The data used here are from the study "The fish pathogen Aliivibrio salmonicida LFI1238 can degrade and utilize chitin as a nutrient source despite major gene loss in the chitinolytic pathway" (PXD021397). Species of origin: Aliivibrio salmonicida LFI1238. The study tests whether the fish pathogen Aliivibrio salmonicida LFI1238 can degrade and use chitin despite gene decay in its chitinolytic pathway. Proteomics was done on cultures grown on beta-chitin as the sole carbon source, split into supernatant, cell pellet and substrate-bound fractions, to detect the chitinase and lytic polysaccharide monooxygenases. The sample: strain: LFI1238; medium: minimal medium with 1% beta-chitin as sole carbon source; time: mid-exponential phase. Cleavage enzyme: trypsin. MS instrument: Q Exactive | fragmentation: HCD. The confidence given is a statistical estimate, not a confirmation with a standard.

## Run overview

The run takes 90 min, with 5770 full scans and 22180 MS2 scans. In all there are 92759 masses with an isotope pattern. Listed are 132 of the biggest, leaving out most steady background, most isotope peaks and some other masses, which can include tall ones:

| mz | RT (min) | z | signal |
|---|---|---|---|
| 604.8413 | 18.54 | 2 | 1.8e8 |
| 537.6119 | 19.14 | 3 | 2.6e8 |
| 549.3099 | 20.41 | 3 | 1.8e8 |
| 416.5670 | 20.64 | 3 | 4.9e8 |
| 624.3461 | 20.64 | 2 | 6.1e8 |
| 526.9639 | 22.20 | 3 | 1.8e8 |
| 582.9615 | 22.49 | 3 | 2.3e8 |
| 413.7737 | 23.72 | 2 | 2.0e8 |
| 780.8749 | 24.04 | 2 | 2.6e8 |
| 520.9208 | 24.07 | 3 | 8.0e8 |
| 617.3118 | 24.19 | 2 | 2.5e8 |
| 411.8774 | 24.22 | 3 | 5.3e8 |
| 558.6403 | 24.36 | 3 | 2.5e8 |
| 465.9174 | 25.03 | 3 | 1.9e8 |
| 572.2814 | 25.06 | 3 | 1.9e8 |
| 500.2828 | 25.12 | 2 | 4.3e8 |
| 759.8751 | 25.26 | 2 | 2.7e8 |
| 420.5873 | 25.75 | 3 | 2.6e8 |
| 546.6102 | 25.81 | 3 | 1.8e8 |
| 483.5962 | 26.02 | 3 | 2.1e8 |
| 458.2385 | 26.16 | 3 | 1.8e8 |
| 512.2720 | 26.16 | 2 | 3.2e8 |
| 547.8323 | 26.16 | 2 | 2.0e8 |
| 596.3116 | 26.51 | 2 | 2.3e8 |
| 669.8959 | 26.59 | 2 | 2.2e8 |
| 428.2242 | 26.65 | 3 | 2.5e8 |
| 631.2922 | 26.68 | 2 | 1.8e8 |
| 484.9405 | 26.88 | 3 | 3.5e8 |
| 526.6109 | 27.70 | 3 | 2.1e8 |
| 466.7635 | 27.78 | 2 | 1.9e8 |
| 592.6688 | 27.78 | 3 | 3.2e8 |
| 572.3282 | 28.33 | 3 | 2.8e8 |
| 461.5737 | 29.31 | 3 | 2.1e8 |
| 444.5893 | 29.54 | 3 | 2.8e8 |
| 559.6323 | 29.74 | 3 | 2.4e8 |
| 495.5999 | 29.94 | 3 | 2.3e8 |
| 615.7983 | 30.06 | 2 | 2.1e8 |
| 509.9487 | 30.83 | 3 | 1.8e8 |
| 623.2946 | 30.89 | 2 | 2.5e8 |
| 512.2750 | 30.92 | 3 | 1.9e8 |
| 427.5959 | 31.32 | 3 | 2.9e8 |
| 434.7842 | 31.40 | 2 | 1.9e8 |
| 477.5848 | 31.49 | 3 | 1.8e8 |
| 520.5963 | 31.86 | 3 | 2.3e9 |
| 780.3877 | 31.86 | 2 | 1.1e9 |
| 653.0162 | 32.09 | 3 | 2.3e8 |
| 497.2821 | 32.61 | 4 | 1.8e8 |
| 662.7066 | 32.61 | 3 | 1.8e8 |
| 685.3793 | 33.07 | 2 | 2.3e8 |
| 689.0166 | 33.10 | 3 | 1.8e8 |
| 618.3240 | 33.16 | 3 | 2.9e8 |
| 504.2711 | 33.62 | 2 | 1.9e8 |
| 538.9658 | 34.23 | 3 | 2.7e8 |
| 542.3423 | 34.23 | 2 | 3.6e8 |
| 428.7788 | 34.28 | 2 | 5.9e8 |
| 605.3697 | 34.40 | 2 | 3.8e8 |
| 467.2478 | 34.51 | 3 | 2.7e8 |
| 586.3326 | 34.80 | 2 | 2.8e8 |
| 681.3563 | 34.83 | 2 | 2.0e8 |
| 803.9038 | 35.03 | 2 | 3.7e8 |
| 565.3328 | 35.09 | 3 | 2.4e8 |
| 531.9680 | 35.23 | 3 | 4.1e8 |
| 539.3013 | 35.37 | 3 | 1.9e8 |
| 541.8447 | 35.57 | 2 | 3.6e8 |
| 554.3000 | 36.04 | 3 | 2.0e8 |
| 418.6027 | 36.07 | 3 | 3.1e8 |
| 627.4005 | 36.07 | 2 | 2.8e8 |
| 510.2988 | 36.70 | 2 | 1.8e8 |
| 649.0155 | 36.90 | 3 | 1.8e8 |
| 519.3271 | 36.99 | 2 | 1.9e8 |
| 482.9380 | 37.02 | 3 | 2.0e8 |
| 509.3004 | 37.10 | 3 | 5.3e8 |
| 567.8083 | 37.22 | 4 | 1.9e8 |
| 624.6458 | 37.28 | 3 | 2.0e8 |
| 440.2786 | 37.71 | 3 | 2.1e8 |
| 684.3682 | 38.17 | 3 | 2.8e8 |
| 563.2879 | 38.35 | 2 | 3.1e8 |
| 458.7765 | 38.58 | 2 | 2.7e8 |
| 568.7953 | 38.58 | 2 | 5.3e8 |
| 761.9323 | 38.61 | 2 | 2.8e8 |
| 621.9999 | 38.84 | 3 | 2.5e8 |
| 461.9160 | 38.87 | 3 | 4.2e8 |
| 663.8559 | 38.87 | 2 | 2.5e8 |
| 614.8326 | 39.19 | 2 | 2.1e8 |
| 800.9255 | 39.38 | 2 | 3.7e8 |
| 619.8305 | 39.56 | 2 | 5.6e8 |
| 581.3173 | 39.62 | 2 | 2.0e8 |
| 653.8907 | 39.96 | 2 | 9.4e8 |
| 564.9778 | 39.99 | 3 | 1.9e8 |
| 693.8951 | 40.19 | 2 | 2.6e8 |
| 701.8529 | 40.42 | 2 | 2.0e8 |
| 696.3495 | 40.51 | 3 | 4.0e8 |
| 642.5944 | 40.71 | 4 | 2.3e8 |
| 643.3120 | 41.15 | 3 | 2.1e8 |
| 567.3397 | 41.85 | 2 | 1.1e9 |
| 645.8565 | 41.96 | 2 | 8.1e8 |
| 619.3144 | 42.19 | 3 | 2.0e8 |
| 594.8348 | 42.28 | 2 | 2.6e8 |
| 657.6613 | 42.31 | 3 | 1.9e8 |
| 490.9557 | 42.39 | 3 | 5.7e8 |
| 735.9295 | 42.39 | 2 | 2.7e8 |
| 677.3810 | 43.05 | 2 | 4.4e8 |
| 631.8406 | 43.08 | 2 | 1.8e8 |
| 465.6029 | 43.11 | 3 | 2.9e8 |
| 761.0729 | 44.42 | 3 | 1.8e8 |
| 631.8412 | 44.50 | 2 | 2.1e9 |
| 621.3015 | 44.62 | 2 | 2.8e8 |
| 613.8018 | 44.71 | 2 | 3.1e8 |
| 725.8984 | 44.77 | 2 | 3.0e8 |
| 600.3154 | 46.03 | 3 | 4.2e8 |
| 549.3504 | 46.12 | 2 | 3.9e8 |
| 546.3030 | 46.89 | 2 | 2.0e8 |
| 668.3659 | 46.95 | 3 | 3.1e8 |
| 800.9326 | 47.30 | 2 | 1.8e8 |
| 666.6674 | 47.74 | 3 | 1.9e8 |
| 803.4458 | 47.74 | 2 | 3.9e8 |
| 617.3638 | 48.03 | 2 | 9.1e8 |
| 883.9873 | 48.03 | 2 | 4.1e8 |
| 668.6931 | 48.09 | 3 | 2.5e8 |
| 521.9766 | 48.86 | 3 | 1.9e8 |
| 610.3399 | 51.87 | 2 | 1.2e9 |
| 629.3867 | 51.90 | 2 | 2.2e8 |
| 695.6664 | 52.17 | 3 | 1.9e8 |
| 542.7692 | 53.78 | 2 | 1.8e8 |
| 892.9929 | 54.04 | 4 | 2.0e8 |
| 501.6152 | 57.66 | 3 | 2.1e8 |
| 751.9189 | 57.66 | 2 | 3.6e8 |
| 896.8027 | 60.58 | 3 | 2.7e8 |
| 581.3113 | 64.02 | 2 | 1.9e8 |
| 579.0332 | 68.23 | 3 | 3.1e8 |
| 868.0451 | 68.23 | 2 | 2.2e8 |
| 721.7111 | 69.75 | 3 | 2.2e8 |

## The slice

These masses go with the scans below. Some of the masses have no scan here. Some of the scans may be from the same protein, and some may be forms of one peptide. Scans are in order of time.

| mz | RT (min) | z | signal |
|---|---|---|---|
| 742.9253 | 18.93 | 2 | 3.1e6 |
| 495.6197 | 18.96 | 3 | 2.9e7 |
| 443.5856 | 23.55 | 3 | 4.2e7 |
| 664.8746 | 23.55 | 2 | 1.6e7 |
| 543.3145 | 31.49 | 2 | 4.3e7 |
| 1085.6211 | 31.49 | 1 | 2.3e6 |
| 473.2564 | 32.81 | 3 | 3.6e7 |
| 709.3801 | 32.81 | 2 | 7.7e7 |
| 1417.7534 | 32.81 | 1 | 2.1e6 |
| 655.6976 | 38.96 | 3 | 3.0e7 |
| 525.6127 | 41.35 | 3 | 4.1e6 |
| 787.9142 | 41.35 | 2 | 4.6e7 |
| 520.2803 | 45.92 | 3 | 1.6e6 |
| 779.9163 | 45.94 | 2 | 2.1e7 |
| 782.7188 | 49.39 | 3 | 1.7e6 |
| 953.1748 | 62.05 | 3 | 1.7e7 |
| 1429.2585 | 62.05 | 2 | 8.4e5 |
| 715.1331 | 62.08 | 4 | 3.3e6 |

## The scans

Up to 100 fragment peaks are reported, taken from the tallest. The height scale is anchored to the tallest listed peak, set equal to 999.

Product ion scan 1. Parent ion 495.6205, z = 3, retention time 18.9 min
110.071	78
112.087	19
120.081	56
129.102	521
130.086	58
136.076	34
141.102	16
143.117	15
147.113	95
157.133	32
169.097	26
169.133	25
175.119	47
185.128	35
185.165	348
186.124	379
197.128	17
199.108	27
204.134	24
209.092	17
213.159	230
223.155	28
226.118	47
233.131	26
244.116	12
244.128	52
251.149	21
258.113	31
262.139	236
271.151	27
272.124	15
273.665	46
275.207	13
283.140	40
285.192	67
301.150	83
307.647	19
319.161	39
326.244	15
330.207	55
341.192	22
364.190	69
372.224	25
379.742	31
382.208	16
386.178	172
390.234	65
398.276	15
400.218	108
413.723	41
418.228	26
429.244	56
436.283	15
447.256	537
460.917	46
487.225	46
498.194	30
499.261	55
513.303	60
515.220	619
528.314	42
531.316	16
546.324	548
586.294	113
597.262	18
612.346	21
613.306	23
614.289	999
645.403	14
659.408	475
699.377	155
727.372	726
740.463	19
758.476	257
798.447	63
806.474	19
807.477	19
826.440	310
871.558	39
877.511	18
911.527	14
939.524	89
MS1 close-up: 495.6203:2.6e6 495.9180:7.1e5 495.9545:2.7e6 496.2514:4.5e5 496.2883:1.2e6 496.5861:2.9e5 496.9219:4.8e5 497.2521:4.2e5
Peak assignments: R-NH3 immonium at 112.087; y1-H2O at 129.102; y1-NH3 at 130.086; y1 at 147.113; internal VI-CO at 185.165; internal GK at 186.124; internal VI at 213.159; y2-H2O at 244.128; b4++ at 258.113; y2 at 262.139; b2 at 271.151; y5++ at 273.665; internal VGK at 285.192; internal GKD at 301.150; b5++ at 307.647; internal IVL at 326.244; y6++ at 330.207; b6++ at 364.190; y3-H2O at 372.224; y7++ at 379.742; b3 at 386.178; y3 at 390.234; internal LVGK at 398.276; internal VGKD at 400.218; b7++ at 413.723; y4-H2O at 429.244; y8++ at 436.283; y4 at 447.256; a4 at 487.225; b4-NH3 at 498.194; b4 at 515.220; y5-H2O at 528.314; y5 at 546.324; a5 at 586.294; b5-NH3 at 597.262; b5 at 614.289; y6 at 659.408; a6 at 699.377; b6 at 727.372; y7-H2O at 740.463; y7 at 758.476; a7 at 798.447; b7 at 826.440; y8 at 871.558; a8 at 911.527; b8 at 939.524
Possible peptides:
1. RNDEVIVLVGKDK - very strong, 99%

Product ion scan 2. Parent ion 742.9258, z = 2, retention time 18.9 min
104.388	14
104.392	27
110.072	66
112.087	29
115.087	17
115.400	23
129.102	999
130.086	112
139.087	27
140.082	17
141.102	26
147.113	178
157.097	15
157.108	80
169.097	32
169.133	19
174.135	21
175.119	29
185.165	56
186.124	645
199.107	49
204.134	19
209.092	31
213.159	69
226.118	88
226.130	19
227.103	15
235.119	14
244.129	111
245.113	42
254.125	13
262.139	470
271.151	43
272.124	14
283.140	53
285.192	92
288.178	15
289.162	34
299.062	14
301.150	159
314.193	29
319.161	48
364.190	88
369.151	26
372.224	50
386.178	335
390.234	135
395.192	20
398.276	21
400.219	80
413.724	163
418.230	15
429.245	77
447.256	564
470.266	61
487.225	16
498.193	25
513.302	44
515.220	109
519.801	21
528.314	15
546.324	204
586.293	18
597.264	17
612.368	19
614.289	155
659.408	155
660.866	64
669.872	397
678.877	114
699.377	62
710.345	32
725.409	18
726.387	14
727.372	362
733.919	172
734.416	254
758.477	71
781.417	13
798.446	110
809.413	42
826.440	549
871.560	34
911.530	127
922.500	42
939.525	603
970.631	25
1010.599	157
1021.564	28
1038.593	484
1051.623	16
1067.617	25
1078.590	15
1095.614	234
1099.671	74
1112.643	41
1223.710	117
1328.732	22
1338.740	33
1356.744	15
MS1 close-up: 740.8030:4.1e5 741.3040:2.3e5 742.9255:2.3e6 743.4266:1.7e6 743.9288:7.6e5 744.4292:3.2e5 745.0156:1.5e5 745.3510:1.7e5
Same neutral mass as scan 1, at another charge and at about the same time. Shared peaks include that scan's y1, y2, y3, y4, y5, y6, y7 and y8.
Peak assignments: R-NH3 immonium at 112.087; y1-H2O at 129.102; y1-NH3 at 130.086; y1 at 147.113; internal VG at 157.097; internal VI-CO at 185.165; internal GK at 186.124; internal VI at 213.159; y2-H2O at 244.129; y2-NH3 at 245.113; b2-NH3 at 254.125; y2 at 262.139; b2 at 271.151; internal VGK at 285.192; internal GKD at 301.150; b6++ at 364.190; b3-NH3 at 369.151; y3-H2O at 372.224; b3 at 386.178; y3 at 390.234; internal LVGK at 398.276; internal VGKD at 400.219; b7++ at 413.724; y4-H2O at 429.245; y4 at 447.256; b8++ at 470.266; a4 at 487.225; b4-NH3 at 498.193; b4 at 515.220; b9++ at 519.801; y5-H2O at 528.314; y5 at 546.324; a5 at 586.293; b5-NH3 at 597.264; b5 at 614.289; y6 at 659.408; b12-H2O++ at 660.866; b12++ at 669.872; a6 at 699.377; b6-NH3 at 710.345; b6 at 727.372; parent-H2O++ at 733.919; parent-NH3++ at 734.416; y7 at 758.477; a7 at 798.446; b7-NH3 at 809.413; b7 at 826.440; y8 at 871.560; a8 at 911.530; b8-NH3 at 922.500; b8 at 939.525; y9 at 970.631; a9 at 1010.599; b9-NH3 at 1021.564; b9 at 1038.593; a10 at 1067.617; b10-NH3 at 1078.590; b10 at 1095.614; y10 at 1099.671; b11 at 1223.710; y12 at 1328.732; b12 at 1338.740
Possible peptides:
1. RNDEVIVLVGKDK - very strong, 99%

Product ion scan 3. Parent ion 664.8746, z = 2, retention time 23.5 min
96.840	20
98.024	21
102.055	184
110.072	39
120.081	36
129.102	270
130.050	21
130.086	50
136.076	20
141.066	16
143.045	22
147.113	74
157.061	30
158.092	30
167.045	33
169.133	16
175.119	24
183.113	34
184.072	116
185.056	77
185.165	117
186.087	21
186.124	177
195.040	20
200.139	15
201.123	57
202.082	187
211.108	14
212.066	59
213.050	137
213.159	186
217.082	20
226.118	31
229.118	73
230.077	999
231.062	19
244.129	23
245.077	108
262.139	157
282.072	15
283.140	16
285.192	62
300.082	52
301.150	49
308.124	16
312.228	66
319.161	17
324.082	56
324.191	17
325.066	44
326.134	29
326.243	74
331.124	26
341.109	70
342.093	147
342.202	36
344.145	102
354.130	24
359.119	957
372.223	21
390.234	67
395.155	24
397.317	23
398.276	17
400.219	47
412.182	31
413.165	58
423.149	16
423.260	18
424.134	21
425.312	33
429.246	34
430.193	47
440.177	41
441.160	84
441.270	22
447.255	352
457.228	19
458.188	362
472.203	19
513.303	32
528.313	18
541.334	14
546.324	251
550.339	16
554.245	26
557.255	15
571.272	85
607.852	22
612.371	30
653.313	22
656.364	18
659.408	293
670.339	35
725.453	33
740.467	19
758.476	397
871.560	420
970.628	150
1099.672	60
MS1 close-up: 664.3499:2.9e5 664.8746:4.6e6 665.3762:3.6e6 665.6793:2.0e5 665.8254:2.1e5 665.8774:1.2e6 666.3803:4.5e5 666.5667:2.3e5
Relative to scan 2, the neutral mass is about 156.10 Da lighter. Recurring here: scan 2's y3, y4, y5, y6, y7, y8, y9 and y10. Moved by the same mass: that scan's b3 to 230.077 (b2 here), b4 to 359.119 (b3 here), b5 to 458.188 (b4 here), b6 to 571.272 (b5 here), b7 to 670.339 (b6 here).
Peak assignments: E immonium at 102.055; y1-H2O at 129.102; y1-NH3 at 130.086; y1 at 147.113; internal VI-CO at 185.165; internal GK at 186.124; internal EV-CO at 201.123; a2 at 202.082; internal EV-H2O at 211.108; b2-H2O at 212.066; b2-NH3 at 213.050; internal VI at 213.159; internal DE-CO at 217.082; internal EV at 229.118; b2 at 230.077; y2-H2O at 244.129; internal DE at 245.077; y2 at 262.139; internal VGK at 285.192; internal GKD at 301.150; internal VIV at 312.228; internal EVI-H2O at 324.191; internal DEV-H2O at 326.134; internal IVL at 326.243; a3 at 331.124; b3-H2O at 341.109; b3-NH3 at 342.093; internal EVI at 342.202; internal DEV at 344.145; b3 at 359.119; y3-H2O at 372.223; y3 at 390.234; internal LVGK at 398.276; internal VGKD at 400.219; internal VIVL at 425.312; y4-H2O at 429.246; a4 at 430.193; b4-H2O at 440.177; b4-NH3 at 441.160; internal EVIV at 441.270; y4 at 447.255; internal DEVI at 457.228; b4 at 458.188; y5-H2O at 528.313; y10-H2O++ at 541.334; y5 at 546.324; y10++ at 550.339; b5-NH3 at 554.245; b5 at 571.272; y11++ at 607.852; b6-NH3 at 653.313; parent-NH3++ at 656.364; y6 at 659.408; b6 at 670.339; y7-H2O at 740.467; y7 at 758.476; y8 at 871.560; y9 at 970.628; y10 at 1099.672
Possible peptides:
1. NDEVIVLVGKDK - very strong, 99%

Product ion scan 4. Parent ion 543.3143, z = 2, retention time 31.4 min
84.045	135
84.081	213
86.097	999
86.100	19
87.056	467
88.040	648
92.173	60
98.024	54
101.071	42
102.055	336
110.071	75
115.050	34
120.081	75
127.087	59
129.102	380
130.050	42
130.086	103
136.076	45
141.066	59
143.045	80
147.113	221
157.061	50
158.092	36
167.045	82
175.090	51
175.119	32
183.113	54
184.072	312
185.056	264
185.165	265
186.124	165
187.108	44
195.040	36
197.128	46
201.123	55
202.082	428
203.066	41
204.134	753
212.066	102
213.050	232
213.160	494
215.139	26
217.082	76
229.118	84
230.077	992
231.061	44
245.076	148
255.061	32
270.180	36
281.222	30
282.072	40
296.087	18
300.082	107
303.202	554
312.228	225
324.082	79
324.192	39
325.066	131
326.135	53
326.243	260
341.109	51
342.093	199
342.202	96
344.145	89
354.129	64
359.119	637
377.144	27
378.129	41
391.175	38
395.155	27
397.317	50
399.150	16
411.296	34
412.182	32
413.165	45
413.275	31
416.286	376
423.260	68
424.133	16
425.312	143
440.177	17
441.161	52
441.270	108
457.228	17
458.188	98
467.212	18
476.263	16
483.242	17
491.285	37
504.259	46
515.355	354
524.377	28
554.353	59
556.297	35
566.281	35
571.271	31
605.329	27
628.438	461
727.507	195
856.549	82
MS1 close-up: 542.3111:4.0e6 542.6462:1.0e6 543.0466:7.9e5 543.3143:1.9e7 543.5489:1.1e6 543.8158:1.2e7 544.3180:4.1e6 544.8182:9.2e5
Against scan 3, this peptide measures about 243.12 Da lighter. Recurring here: scan 3's b2, b3, b4, b5 and y1. Moved by the same mass: that scan's y4 to 204.134 (y2 here), y5 to 303.202 (y3 here), y6 to 416.286 (y4 here), y7 to 515.355 (y5 here), y8 to 628.438 (y6 here).
Peak assignments: E-H2O immonium at 84.045; K-NH3 immonium at 84.081; L/I immonium at 86.097; a1 at 87.056; D immonium at 88.040; E immonium at 102.055; y1-H2O at 129.102; y1-NH3 at 130.086; y1 at 147.113; internal VI-CO at 185.165; y2-H2O at 186.124; y2-NH3 at 187.108; internal EV-CO at 201.123; a2 at 202.082; y2 at 204.134; b2-H2O at 212.066; b2-NH3 at 213.050; internal VI at 213.160; internal DE-CO at 217.082; internal EV at 229.118; b2 at 230.077; internal DE at 245.076; internal LVG at 270.180; y3 at 303.202; internal VIV at 312.228; internal EVI-H2O at 324.192; internal DEV-H2O at 326.135; internal IVL at 326.243; b3-H2O at 341.109; b3-NH3 at 342.093; internal EVI at 342.202; internal DEV at 344.145; b3 at 359.119; y4 at 416.286; internal VIVL at 425.312; b4-H2O at 440.177; b4-NH3 at 441.161; internal EVIV at 441.270; internal DEVI at 457.228; b4 at 458.188; y5 at 515.355; b5 at 571.271; y6 at 628.438; y7 at 727.507; y8 at 856.549
Possible peptides:
1. NDEVIVLVGK - very strong, 99%

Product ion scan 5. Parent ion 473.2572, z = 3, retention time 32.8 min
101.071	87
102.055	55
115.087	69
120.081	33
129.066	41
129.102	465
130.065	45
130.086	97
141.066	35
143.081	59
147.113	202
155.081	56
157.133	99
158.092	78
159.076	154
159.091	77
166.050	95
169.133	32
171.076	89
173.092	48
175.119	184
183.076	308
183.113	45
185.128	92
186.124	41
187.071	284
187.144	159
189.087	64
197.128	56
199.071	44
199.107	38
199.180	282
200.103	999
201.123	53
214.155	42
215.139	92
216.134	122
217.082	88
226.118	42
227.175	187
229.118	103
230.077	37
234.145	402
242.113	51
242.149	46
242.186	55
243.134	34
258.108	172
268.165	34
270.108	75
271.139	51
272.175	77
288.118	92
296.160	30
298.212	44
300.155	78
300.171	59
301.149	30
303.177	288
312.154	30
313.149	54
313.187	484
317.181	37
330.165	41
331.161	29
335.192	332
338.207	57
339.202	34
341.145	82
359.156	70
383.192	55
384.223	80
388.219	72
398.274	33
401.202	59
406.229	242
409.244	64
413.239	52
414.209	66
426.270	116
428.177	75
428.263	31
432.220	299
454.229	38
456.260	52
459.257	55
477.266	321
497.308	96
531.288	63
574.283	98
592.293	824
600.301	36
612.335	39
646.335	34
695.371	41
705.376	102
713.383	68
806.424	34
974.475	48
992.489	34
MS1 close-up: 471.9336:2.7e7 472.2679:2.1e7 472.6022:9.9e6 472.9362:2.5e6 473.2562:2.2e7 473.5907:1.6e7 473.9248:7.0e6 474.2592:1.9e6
Peak assignments: Q immonium at 101.071; internal AA-CO at 115.087; y1-H2O at 129.102; y1-NH3 at 130.086; internal AA at 143.081; y1 at 147.113; internal AT-H2O at 155.081; internal LA-CO at 157.133; internal AD-CO at 159.076; internal TS-H2O at 171.076; internal AT at 173.092; b2-NH3 at 183.076; internal LA at 185.128; internal AD at 187.071; internal TL-CO at 187.144; internal TS at 189.087; internal TL-H2O at 197.128; internal DT-H2O at 199.071; internal IL-CO at 199.180; b2 at 200.103; internal LD-CO at 201.123; internal QI-CO at 214.155; internal TL at 215.139; y2-H2O at 216.134; internal DT at 217.082; internal IL at 227.175; internal LD at 229.118; y2 at 234.145; internal QI at 242.149; internal DAA at 258.108; internal ADT-H2O at 270.108; internal ADT at 288.118; b3-NH3 at 296.160; internal ILA at 298.212; internal LAD at 300.155; internal DTL-H2O at 312.154; b3 at 313.187; y3-H2O at 317.181; internal DTL at 330.165; internal AATS at 331.161; y3 at 335.192; internal DAAT at 359.156; y4-H2O at 388.219; a4 at 398.274; internal LADT at 401.202; y4 at 406.229; b4-NH3 at 409.244; internal ILAD at 413.239; b4 at 426.270; y5-H2O at 459.257; y5 at 477.266; b5 at 497.308; y6-H2O at 574.283; y6 at 592.293; b6 at 612.335; b7-H2O at 695.371; y7 at 705.376; b7 at 713.383; y8 at 806.424; y10-H2O at 974.475; y10 at 992.489
Possible peptides:
1. AQILADTLDAATSK - very strong, 99%
Looks chimeric with: IKWILDNVEGAR (3+), giving y1 at 175.119; b2 at 242.186; y3 at 303.177; b3 at 428.263; y4 at 432.220; y5 at 531.288

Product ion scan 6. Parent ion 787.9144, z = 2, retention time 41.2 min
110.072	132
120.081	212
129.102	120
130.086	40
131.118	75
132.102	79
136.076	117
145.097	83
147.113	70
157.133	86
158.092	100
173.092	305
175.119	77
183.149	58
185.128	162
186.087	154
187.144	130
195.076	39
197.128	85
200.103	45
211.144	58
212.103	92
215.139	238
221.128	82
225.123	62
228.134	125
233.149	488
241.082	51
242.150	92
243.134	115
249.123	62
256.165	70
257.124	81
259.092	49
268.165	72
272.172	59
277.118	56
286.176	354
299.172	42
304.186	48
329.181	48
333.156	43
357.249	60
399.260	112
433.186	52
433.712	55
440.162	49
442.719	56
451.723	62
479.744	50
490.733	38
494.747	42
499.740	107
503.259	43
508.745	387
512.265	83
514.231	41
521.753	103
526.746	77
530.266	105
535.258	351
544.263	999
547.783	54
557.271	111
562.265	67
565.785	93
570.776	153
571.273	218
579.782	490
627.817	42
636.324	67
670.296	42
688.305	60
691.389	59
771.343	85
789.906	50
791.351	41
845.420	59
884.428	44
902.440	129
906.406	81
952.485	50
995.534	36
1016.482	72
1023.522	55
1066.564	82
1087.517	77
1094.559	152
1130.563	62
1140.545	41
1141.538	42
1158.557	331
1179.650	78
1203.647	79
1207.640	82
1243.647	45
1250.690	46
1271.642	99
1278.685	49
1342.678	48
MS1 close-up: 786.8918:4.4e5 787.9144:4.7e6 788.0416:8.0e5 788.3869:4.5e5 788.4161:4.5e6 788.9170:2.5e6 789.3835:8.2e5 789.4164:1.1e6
Peak assignments: y1 at 132.102; internal AT-CO at 145.097; internal AL-CO at 157.133; internal NA-CO at 158.092; internal AT at 173.092; internal AL at 185.128; internal NA at 186.087; y2-H2O at 215.139; internal LN at 228.134; y2 at 233.149; internal AAL at 256.165; internal NAA at 257.124; y3-H2O at 286.176; internal LNA at 299.172; y3 at 304.186; internal TLN at 329.181; y4-H2O at 399.260; b3 at 433.186; b8-H2O++ at 442.719; b8++ at 451.723; b9-H2O++ at 499.740; b9++ at 508.745; b10-H2O++ at 535.258; b10++ at 544.263; b11-H2O++ at 570.776; b11-NH3++ at 571.273; b11++ at 579.782; b12-NH3++ at 627.817; b12++ at 636.324; b6-H2O at 670.296; b6 at 688.305; b7-H2O at 771.343; b8-H2O at 884.428; b8 at 902.440; b9-CH4SO at 952.485; b9 at 1016.482; b10-CH4SO at 1023.522; b10 at 1087.517; b11-CH4SO at 1094.559; a11 at 1130.563; b11-H2O at 1140.545; b11-NH3 at 1141.538; b11 at 1158.557; b12-CH4SO at 1207.640; a12 at 1243.647; b12 at 1271.642; b13-CH4SO at 1278.685; b13 at 1342.678
Possible peptides:
1. EM[Oxidation]RPSATLNAALATL - very strong, 99%

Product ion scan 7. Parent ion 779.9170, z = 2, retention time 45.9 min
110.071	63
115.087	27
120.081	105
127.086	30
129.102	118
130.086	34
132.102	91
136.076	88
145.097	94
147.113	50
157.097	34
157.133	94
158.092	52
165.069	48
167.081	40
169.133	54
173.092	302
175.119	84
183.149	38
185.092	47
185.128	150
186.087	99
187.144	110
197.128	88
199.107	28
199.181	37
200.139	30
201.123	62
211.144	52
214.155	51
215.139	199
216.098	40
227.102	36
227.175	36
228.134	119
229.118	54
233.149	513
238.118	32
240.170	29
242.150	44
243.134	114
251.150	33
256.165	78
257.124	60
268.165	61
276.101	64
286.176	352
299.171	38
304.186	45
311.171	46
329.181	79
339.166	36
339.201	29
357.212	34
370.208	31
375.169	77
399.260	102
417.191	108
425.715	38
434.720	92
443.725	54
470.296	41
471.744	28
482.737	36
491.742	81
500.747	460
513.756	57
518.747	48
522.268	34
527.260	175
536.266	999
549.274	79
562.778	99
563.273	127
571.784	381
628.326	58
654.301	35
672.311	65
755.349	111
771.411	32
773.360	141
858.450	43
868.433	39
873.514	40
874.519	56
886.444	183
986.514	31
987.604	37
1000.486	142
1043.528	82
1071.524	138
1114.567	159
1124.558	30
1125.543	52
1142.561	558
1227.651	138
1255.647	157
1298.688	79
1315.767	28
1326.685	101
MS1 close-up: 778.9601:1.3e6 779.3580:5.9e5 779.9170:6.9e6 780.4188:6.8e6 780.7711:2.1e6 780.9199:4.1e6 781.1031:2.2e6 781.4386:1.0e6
Compared with scan 6, this peptide measures about 15.99 Da lighter. The peaks in common include that scan's y1, y2 and y3. Shifted by that mass, divided by the ion's charge: that scan's b3 to 417.191, b6 to 672.311, b8 to 886.444, b8++ to 443.725, b9 to 1000.486.
Peak assignments: y1 at 132.102; internal AT-CO at 145.097; internal PS-CO at 157.097; internal AL-CO at 157.133; internal NA-CO at 158.092; internal PS-H2O at 167.081; internal AT at 173.092; internal PS at 185.092; internal AL at 185.128; internal NA at 186.087; internal LN-CO at 200.139; y2-H2O at 215.139; internal LN at 228.134; y2 at 233.149; internal AAL at 256.165; internal NAA at 257.124; y3-H2O at 286.176; internal LNA at 299.171; y3 at 304.186; internal TLN-H2O at 311.171; internal TLN at 329.181; internal ALAT at 357.212; internal LNAA at 370.208; y4-H2O at 399.260; b3 at 417.191; b8-H2O++ at 434.720; b8++ at 443.725; y5-H2O at 470.296; b9-H2O++ at 491.742; b9++ at 500.747; b10-H2O++ at 527.260; b10++ at 536.266; b11-H2O++ at 562.778; b11-NH3++ at 563.273; b11++ at 571.784; b12++ at 628.326; b6-H2O at 654.301; b6 at 672.311; b7-H2O at 755.349; b7 at 773.360; a8 at 858.450; b8-H2O at 868.433; b8 at 886.444; b9 at 1000.486; a10 at 1043.528; b10 at 1071.524; a11 at 1114.567; b11-H2O at 1124.558; b11-NH3 at 1125.543; b11 at 1142.561; a12 at 1227.651; b12 at 1255.647; a13 at 1298.688; b13 at 1326.685
Possible peptides:
1. EMRPSATLNAALATL - very strong, 99%

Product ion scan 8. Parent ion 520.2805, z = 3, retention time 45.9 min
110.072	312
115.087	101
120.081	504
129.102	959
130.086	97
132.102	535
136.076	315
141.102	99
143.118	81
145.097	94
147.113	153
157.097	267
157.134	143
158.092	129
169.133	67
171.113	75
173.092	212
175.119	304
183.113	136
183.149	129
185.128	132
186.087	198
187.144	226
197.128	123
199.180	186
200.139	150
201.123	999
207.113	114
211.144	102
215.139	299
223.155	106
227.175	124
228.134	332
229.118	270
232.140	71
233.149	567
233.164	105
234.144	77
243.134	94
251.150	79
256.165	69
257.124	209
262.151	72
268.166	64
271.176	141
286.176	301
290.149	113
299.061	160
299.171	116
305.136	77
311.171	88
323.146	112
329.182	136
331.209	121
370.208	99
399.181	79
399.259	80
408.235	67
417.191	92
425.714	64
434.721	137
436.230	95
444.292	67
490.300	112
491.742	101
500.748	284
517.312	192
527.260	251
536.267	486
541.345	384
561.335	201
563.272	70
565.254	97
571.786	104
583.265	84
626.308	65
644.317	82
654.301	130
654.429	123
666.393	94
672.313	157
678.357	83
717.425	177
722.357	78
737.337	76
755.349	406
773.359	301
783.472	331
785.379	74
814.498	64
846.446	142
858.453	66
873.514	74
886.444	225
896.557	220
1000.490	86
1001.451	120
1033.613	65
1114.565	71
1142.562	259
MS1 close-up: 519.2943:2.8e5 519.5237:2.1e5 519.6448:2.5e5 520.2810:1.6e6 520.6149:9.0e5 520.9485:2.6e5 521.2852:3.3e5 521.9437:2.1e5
The same neutral mass as scan 7, in a different charge state and at about the same time. Recurring here: that scan's b8, b9, b9++, b10++, b11, b11++, y1 and y2.
Peak assignments: y1 at 132.102; y2-H2O at 215.139; y2 at 233.149; internal AAL at 256.165; internal NAA at 257.124; y3-H2O at 286.176; internal LNA at 299.171; internal TLN-H2O at 311.171; internal TLN at 329.182; internal LNAA at 370.208; b3-H2O at 399.181; y4-H2O at 399.259; b3 at 417.191; b8-H2O++ at 434.721; b9-H2O++ at 491.742; b9++ at 500.748; b10-H2O++ at 527.260; b10++ at 536.267; b11-NH3++ at 563.272; b11++ at 571.786; b5-H2O at 583.265; a6 at 644.317; b6-H2O at 654.301; b6 at 672.313; b7-H2O at 755.349; b7 at 773.359; a8 at 858.453; b8 at 886.444; b9 at 1000.490; a11 at 1114.565; b11 at 1142.562
Possible peptides:
1. EMRPSATLNAALATL - very strong, 99%
Looks chimeric with: DLIGQHIELPIVGR (3+), giving y1 at 175.119; b2 at 229.118; y2 at 232.140; y3 at 331.209; y4 at 444.292; y5 at 541.345; y6 at 654.429; y7 at 783.472; y8 at 896.557; y9 at 1033.613

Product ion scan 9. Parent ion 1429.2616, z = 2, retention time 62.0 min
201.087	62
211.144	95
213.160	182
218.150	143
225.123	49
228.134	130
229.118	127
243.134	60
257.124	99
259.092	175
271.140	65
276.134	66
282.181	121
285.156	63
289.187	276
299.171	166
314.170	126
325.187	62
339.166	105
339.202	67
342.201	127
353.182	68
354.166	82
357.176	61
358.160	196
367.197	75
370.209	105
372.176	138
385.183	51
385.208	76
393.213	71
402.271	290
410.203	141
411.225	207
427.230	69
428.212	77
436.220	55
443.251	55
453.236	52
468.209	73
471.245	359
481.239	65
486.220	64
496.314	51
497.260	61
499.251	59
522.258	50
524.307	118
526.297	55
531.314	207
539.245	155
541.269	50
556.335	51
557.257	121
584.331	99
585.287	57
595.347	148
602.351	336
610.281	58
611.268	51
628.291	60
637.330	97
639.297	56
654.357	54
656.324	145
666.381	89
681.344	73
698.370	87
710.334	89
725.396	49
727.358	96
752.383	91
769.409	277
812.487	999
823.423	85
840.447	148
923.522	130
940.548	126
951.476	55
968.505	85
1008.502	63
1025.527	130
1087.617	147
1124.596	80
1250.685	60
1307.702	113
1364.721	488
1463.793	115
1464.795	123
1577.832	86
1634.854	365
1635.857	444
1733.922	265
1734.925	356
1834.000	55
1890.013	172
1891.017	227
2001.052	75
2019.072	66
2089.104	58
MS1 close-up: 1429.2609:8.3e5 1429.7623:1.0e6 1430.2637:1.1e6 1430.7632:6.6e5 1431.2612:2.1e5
Peak assignments: internal AE at 201.087; internal PI at 211.144; b2 at 213.160; y2 at 218.150; internal EL-H2O at 225.123; internal LN at 228.134; internal VE at 229.118; internal EL at 243.134; internal NAA at 257.124; internal EE at 259.092; internal AAQ at 271.140; internal FQ at 276.134; internal PIA at 282.181; internal QGV at 285.156; y3 at 289.187; internal LNA at 299.171; internal IAE at 314.170; internal ELN-H2O at 339.166; internal QPI at 339.202; b3 at 342.201; internal EEL-H2O at 354.166; internal ELN at 357.176; internal VEE at 358.160; internal LNAA at 370.209; internal EEL at 372.176; internal NAAQ at 385.183; internal AELA at 385.208; y4 at 402.271; internal PIAE at 411.225; internal ELNA at 428.212; a4 at 443.251; b4-H2O at 453.236; b4 at 471.245; internal EELN at 486.220; internal PIAEL at 524.307; y5 at 531.314; a5 at 556.335; b5 at 584.331; internal PIAELA at 595.347; y6 at 602.351; b6-NH3 at 681.344; b6 at 698.370; b7-NH3 at 752.383; b7 at 769.409; y8 at 812.487; b8-NH3 at 823.423; b8 at 840.447; y9-NH3 at 923.522; y9 at 940.548; b9-NH3 at 951.476; b9 at 968.505; b10-NH3 at 1008.502; b10 at 1025.527; y10 at 1087.617; b11 at 1124.596; y11 at 1250.685; y12 at 1307.702; y13 at 1364.721; y14 at 1463.793; y14 isotope at 1464.795; y15 at 1577.832; y16 at 1634.854; y16 isotope at 1635.857; y17 at 1733.922; y17 isotope at 1734.925; y19 at 1890.013; y19 isotope at 1891.017; y20-NH3 at 2001.052; y21 at 2089.104
Possible peptides:
1. IVEELNAAQGVVGNVGGYFQPIAELAAK - very strong, 99%

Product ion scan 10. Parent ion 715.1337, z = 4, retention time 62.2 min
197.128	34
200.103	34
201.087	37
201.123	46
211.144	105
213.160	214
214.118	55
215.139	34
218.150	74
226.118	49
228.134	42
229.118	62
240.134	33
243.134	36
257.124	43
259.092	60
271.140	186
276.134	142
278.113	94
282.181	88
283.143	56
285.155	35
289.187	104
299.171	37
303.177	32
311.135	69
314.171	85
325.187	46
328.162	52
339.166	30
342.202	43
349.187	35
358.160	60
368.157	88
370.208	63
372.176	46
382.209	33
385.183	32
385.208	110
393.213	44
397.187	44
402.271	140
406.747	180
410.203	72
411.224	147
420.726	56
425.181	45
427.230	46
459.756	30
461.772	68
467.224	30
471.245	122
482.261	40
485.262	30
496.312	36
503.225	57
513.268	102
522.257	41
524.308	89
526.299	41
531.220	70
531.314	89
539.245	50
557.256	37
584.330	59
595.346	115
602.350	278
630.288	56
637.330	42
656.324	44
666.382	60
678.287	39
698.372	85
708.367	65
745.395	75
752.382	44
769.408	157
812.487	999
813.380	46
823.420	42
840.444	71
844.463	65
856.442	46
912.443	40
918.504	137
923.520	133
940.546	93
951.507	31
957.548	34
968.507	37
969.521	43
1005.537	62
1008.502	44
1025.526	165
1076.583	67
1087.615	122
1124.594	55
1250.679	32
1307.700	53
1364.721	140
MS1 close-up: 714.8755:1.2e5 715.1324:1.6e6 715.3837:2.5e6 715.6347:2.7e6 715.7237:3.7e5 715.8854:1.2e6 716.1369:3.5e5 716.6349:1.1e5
The same neutral mass as scan 9, in a different charge state and at about the same time. The peaks in common include that scan's y5, y6, y8, y9, y10, y11, y12 and y13.
Peak assignments: internal AQ at 200.103; internal AE at 201.087; y2-NH3 at 201.123; internal PI at 211.144; b2 at 213.160; internal NV at 214.118; internal EL-CO at 215.139; y2 at 218.150; internal QP at 226.118; internal LN at 228.134; internal VE at 229.118; internal EL at 243.134; internal NAA at 257.124; internal EE at 259.092; internal AAQ at 271.140; internal FQ at 276.134; internal GGY at 278.113; internal PIA at 282.181; internal QGV at 285.155; y3 at 289.187; internal IAE at 314.171; internal AAQG at 328.162; b3 at 342.202; internal VEE at 358.160; internal LNAA at 370.208; internal EEL at 372.176; internal NAAQ at 385.183; internal AELA at 385.208; y4 at 402.271; y8++ at 406.747; internal PIAE at 411.224; internal GGYF at 425.181; y9-H2O++ at 461.772; b4 at 471.245; internal PIAEL at 524.308; y5 at 531.314; b5 at 584.330; internal PIAELA at 595.346; y6 at 602.350; b6 at 698.372; b7-NH3 at 752.382; b7 at 769.408; y8 at 812.487; b8-NH3 at 823.420; b8 at 840.444; y9-NH3 at 923.520; y9 at 940.546; b9 at 968.507; b10-NH3 at 1008.502; b10 at 1025.526; y10 at 1087.615; b11 at 1124.594; y11 at 1250.679; y12 at 1307.700; y13 at 1364.721
Possible peptides:
1. IVEELNAAQGVVGNVGGYFQPIAELAAK - very strong, 99%
Looks chimeric with: QIGSLEDILVASPIYLEQR (3+), giving b3 at 299.171; y2 at 303.177; y5 at 708.367; b8 at 856.442; y7 at 918.504; b9 at 969.521; y8 at 1005.537

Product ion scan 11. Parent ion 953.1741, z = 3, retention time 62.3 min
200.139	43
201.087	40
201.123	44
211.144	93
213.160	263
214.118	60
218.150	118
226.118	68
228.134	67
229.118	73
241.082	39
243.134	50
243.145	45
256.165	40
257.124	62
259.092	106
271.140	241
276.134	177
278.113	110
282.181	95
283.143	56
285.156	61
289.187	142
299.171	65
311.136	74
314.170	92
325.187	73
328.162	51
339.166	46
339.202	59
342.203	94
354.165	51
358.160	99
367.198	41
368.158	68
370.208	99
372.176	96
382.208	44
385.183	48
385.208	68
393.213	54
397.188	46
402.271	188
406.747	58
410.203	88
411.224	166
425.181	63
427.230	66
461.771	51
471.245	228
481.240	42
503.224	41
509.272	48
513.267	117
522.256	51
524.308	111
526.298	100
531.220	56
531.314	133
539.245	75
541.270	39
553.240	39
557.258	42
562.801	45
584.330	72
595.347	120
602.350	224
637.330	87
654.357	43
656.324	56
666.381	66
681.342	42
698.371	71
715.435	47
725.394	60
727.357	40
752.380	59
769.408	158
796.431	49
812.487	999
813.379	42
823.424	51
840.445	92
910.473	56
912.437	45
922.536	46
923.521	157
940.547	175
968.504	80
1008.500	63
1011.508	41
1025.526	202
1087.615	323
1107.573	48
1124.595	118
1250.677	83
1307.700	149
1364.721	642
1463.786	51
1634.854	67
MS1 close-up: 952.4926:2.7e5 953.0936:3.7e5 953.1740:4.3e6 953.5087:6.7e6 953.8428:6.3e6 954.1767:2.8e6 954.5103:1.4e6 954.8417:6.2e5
The same neutral mass as scan 10, at another charge and at about the same time. Shared peaks include that scan's y6, y8, y8++, y9, y10, y11, y12 and y13.
Peak assignments: y2-H2O at 200.139; internal AE at 201.087; y2-NH3 at 201.123; internal PI at 211.144; b2 at 213.160; internal NV at 214.118; y2 at 218.150; internal QP at 226.118; internal LN at 228.134; internal VE at 229.118; internal EE-H2O at 241.082; internal EL at 243.134; internal GVV at 256.165; internal NAA at 257.124; internal EE at 259.092; internal AAQ at 271.140; internal FQ at 276.134; internal GGY at 278.113; internal PIA at 282.181; internal QGV at 285.156; y3 at 289.187; internal LNA at 299.171; internal IAE at 314.170; internal AAQG at 328.162; internal QPI at 339.202; b3 at 342.203; internal EEL-H2O at 354.165; internal VEE at 358.160; internal GYF at 368.158; internal LNAA at 370.208; internal EEL at 372.176; internal NAAQ at 385.183; internal AELA at 385.208; y4 at 402.271; y8++ at 406.747; internal PIAE at 411.224; internal GGYF at 425.181; y9-H2O++ at 461.771; b4 at 471.245; internal PIAEL at 524.308; y5 at 531.314; b5 at 584.330; internal PIAELA at 595.347; y6 at 602.350; y12++ at 654.357; b6-NH3 at 681.342; b6 at 698.371; y7 at 715.435; b7-NH3 at 752.380; b7 at 769.408; y8 at 812.487; b8-NH3 at 823.424; b8 at 840.445; y9-H2O at 922.536; y9-NH3 at 923.521; y9 at 940.547; b9 at 968.504; b10-NH3 at 1008.500; b10 at 1025.526; y10 at 1087.615; b11-NH3 at 1107.573; b11 at 1124.595; y11 at 1250.677; y12 at 1307.700; y13 at 1364.721; y14 at 1463.786; y16 at 1634.854
Possible peptides:
1. IVEELNAAQGVVGNVGGYFQPIAELAAK - very strong, 99%

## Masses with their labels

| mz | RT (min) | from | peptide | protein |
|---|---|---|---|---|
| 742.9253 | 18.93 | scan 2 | RNDEVIVLVGKDK | rplX |
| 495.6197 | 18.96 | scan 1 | RNDEVIVLVGKDK | rplX |
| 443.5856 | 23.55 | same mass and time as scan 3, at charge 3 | NDEVIVLVGKDK | rplX |
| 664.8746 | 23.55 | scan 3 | NDEVIVLVGKDK | rplX |
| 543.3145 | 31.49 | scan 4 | NDEVIVLVGK | rplX |
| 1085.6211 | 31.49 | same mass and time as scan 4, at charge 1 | NDEVIVLVGK | rplX |
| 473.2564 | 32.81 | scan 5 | AQILADTLDAATSK | icd |
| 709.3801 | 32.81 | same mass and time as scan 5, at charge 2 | AQILADTLDAATSK | icd |
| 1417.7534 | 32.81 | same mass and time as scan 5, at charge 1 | AQILADTLDAATSK | icd |
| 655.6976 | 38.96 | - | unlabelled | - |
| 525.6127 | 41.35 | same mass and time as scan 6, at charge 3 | EM[Oxidation]RPSATLNAALATL | icd |
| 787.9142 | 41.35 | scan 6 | EM[Oxidation]RPSATLNAALATL | icd |
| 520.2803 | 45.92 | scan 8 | EMRPSATLNAALATL | icd |
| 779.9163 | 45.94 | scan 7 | EMRPSATLNAALATL | icd |
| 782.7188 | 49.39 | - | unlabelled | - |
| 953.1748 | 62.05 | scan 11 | IVEELNAAQGVVGNVGGYFQPIAELAAK | icd |
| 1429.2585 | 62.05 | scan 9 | IVEELNAAQGVVGNVGGYFQPIAELAAK | icd |
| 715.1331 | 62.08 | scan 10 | IVEELNAAQGVVGNVGGYFQPIAELAAK | icd |

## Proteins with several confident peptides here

- Scans 1, 2, 3 and 4: 3 peptides of Large ribosomal subunit protein uL24 (rplX, B6EPT6). These scans cover residues 7-19 of its 105 residues.
- Scans 5, 6, 7, 8, 9, 10 and 11: 3 peptides of Isocitrate dehydrogenase [NADP] (icd, B6EIM0). These scans cover residues 628-641 and 700-742 of its 742 residues.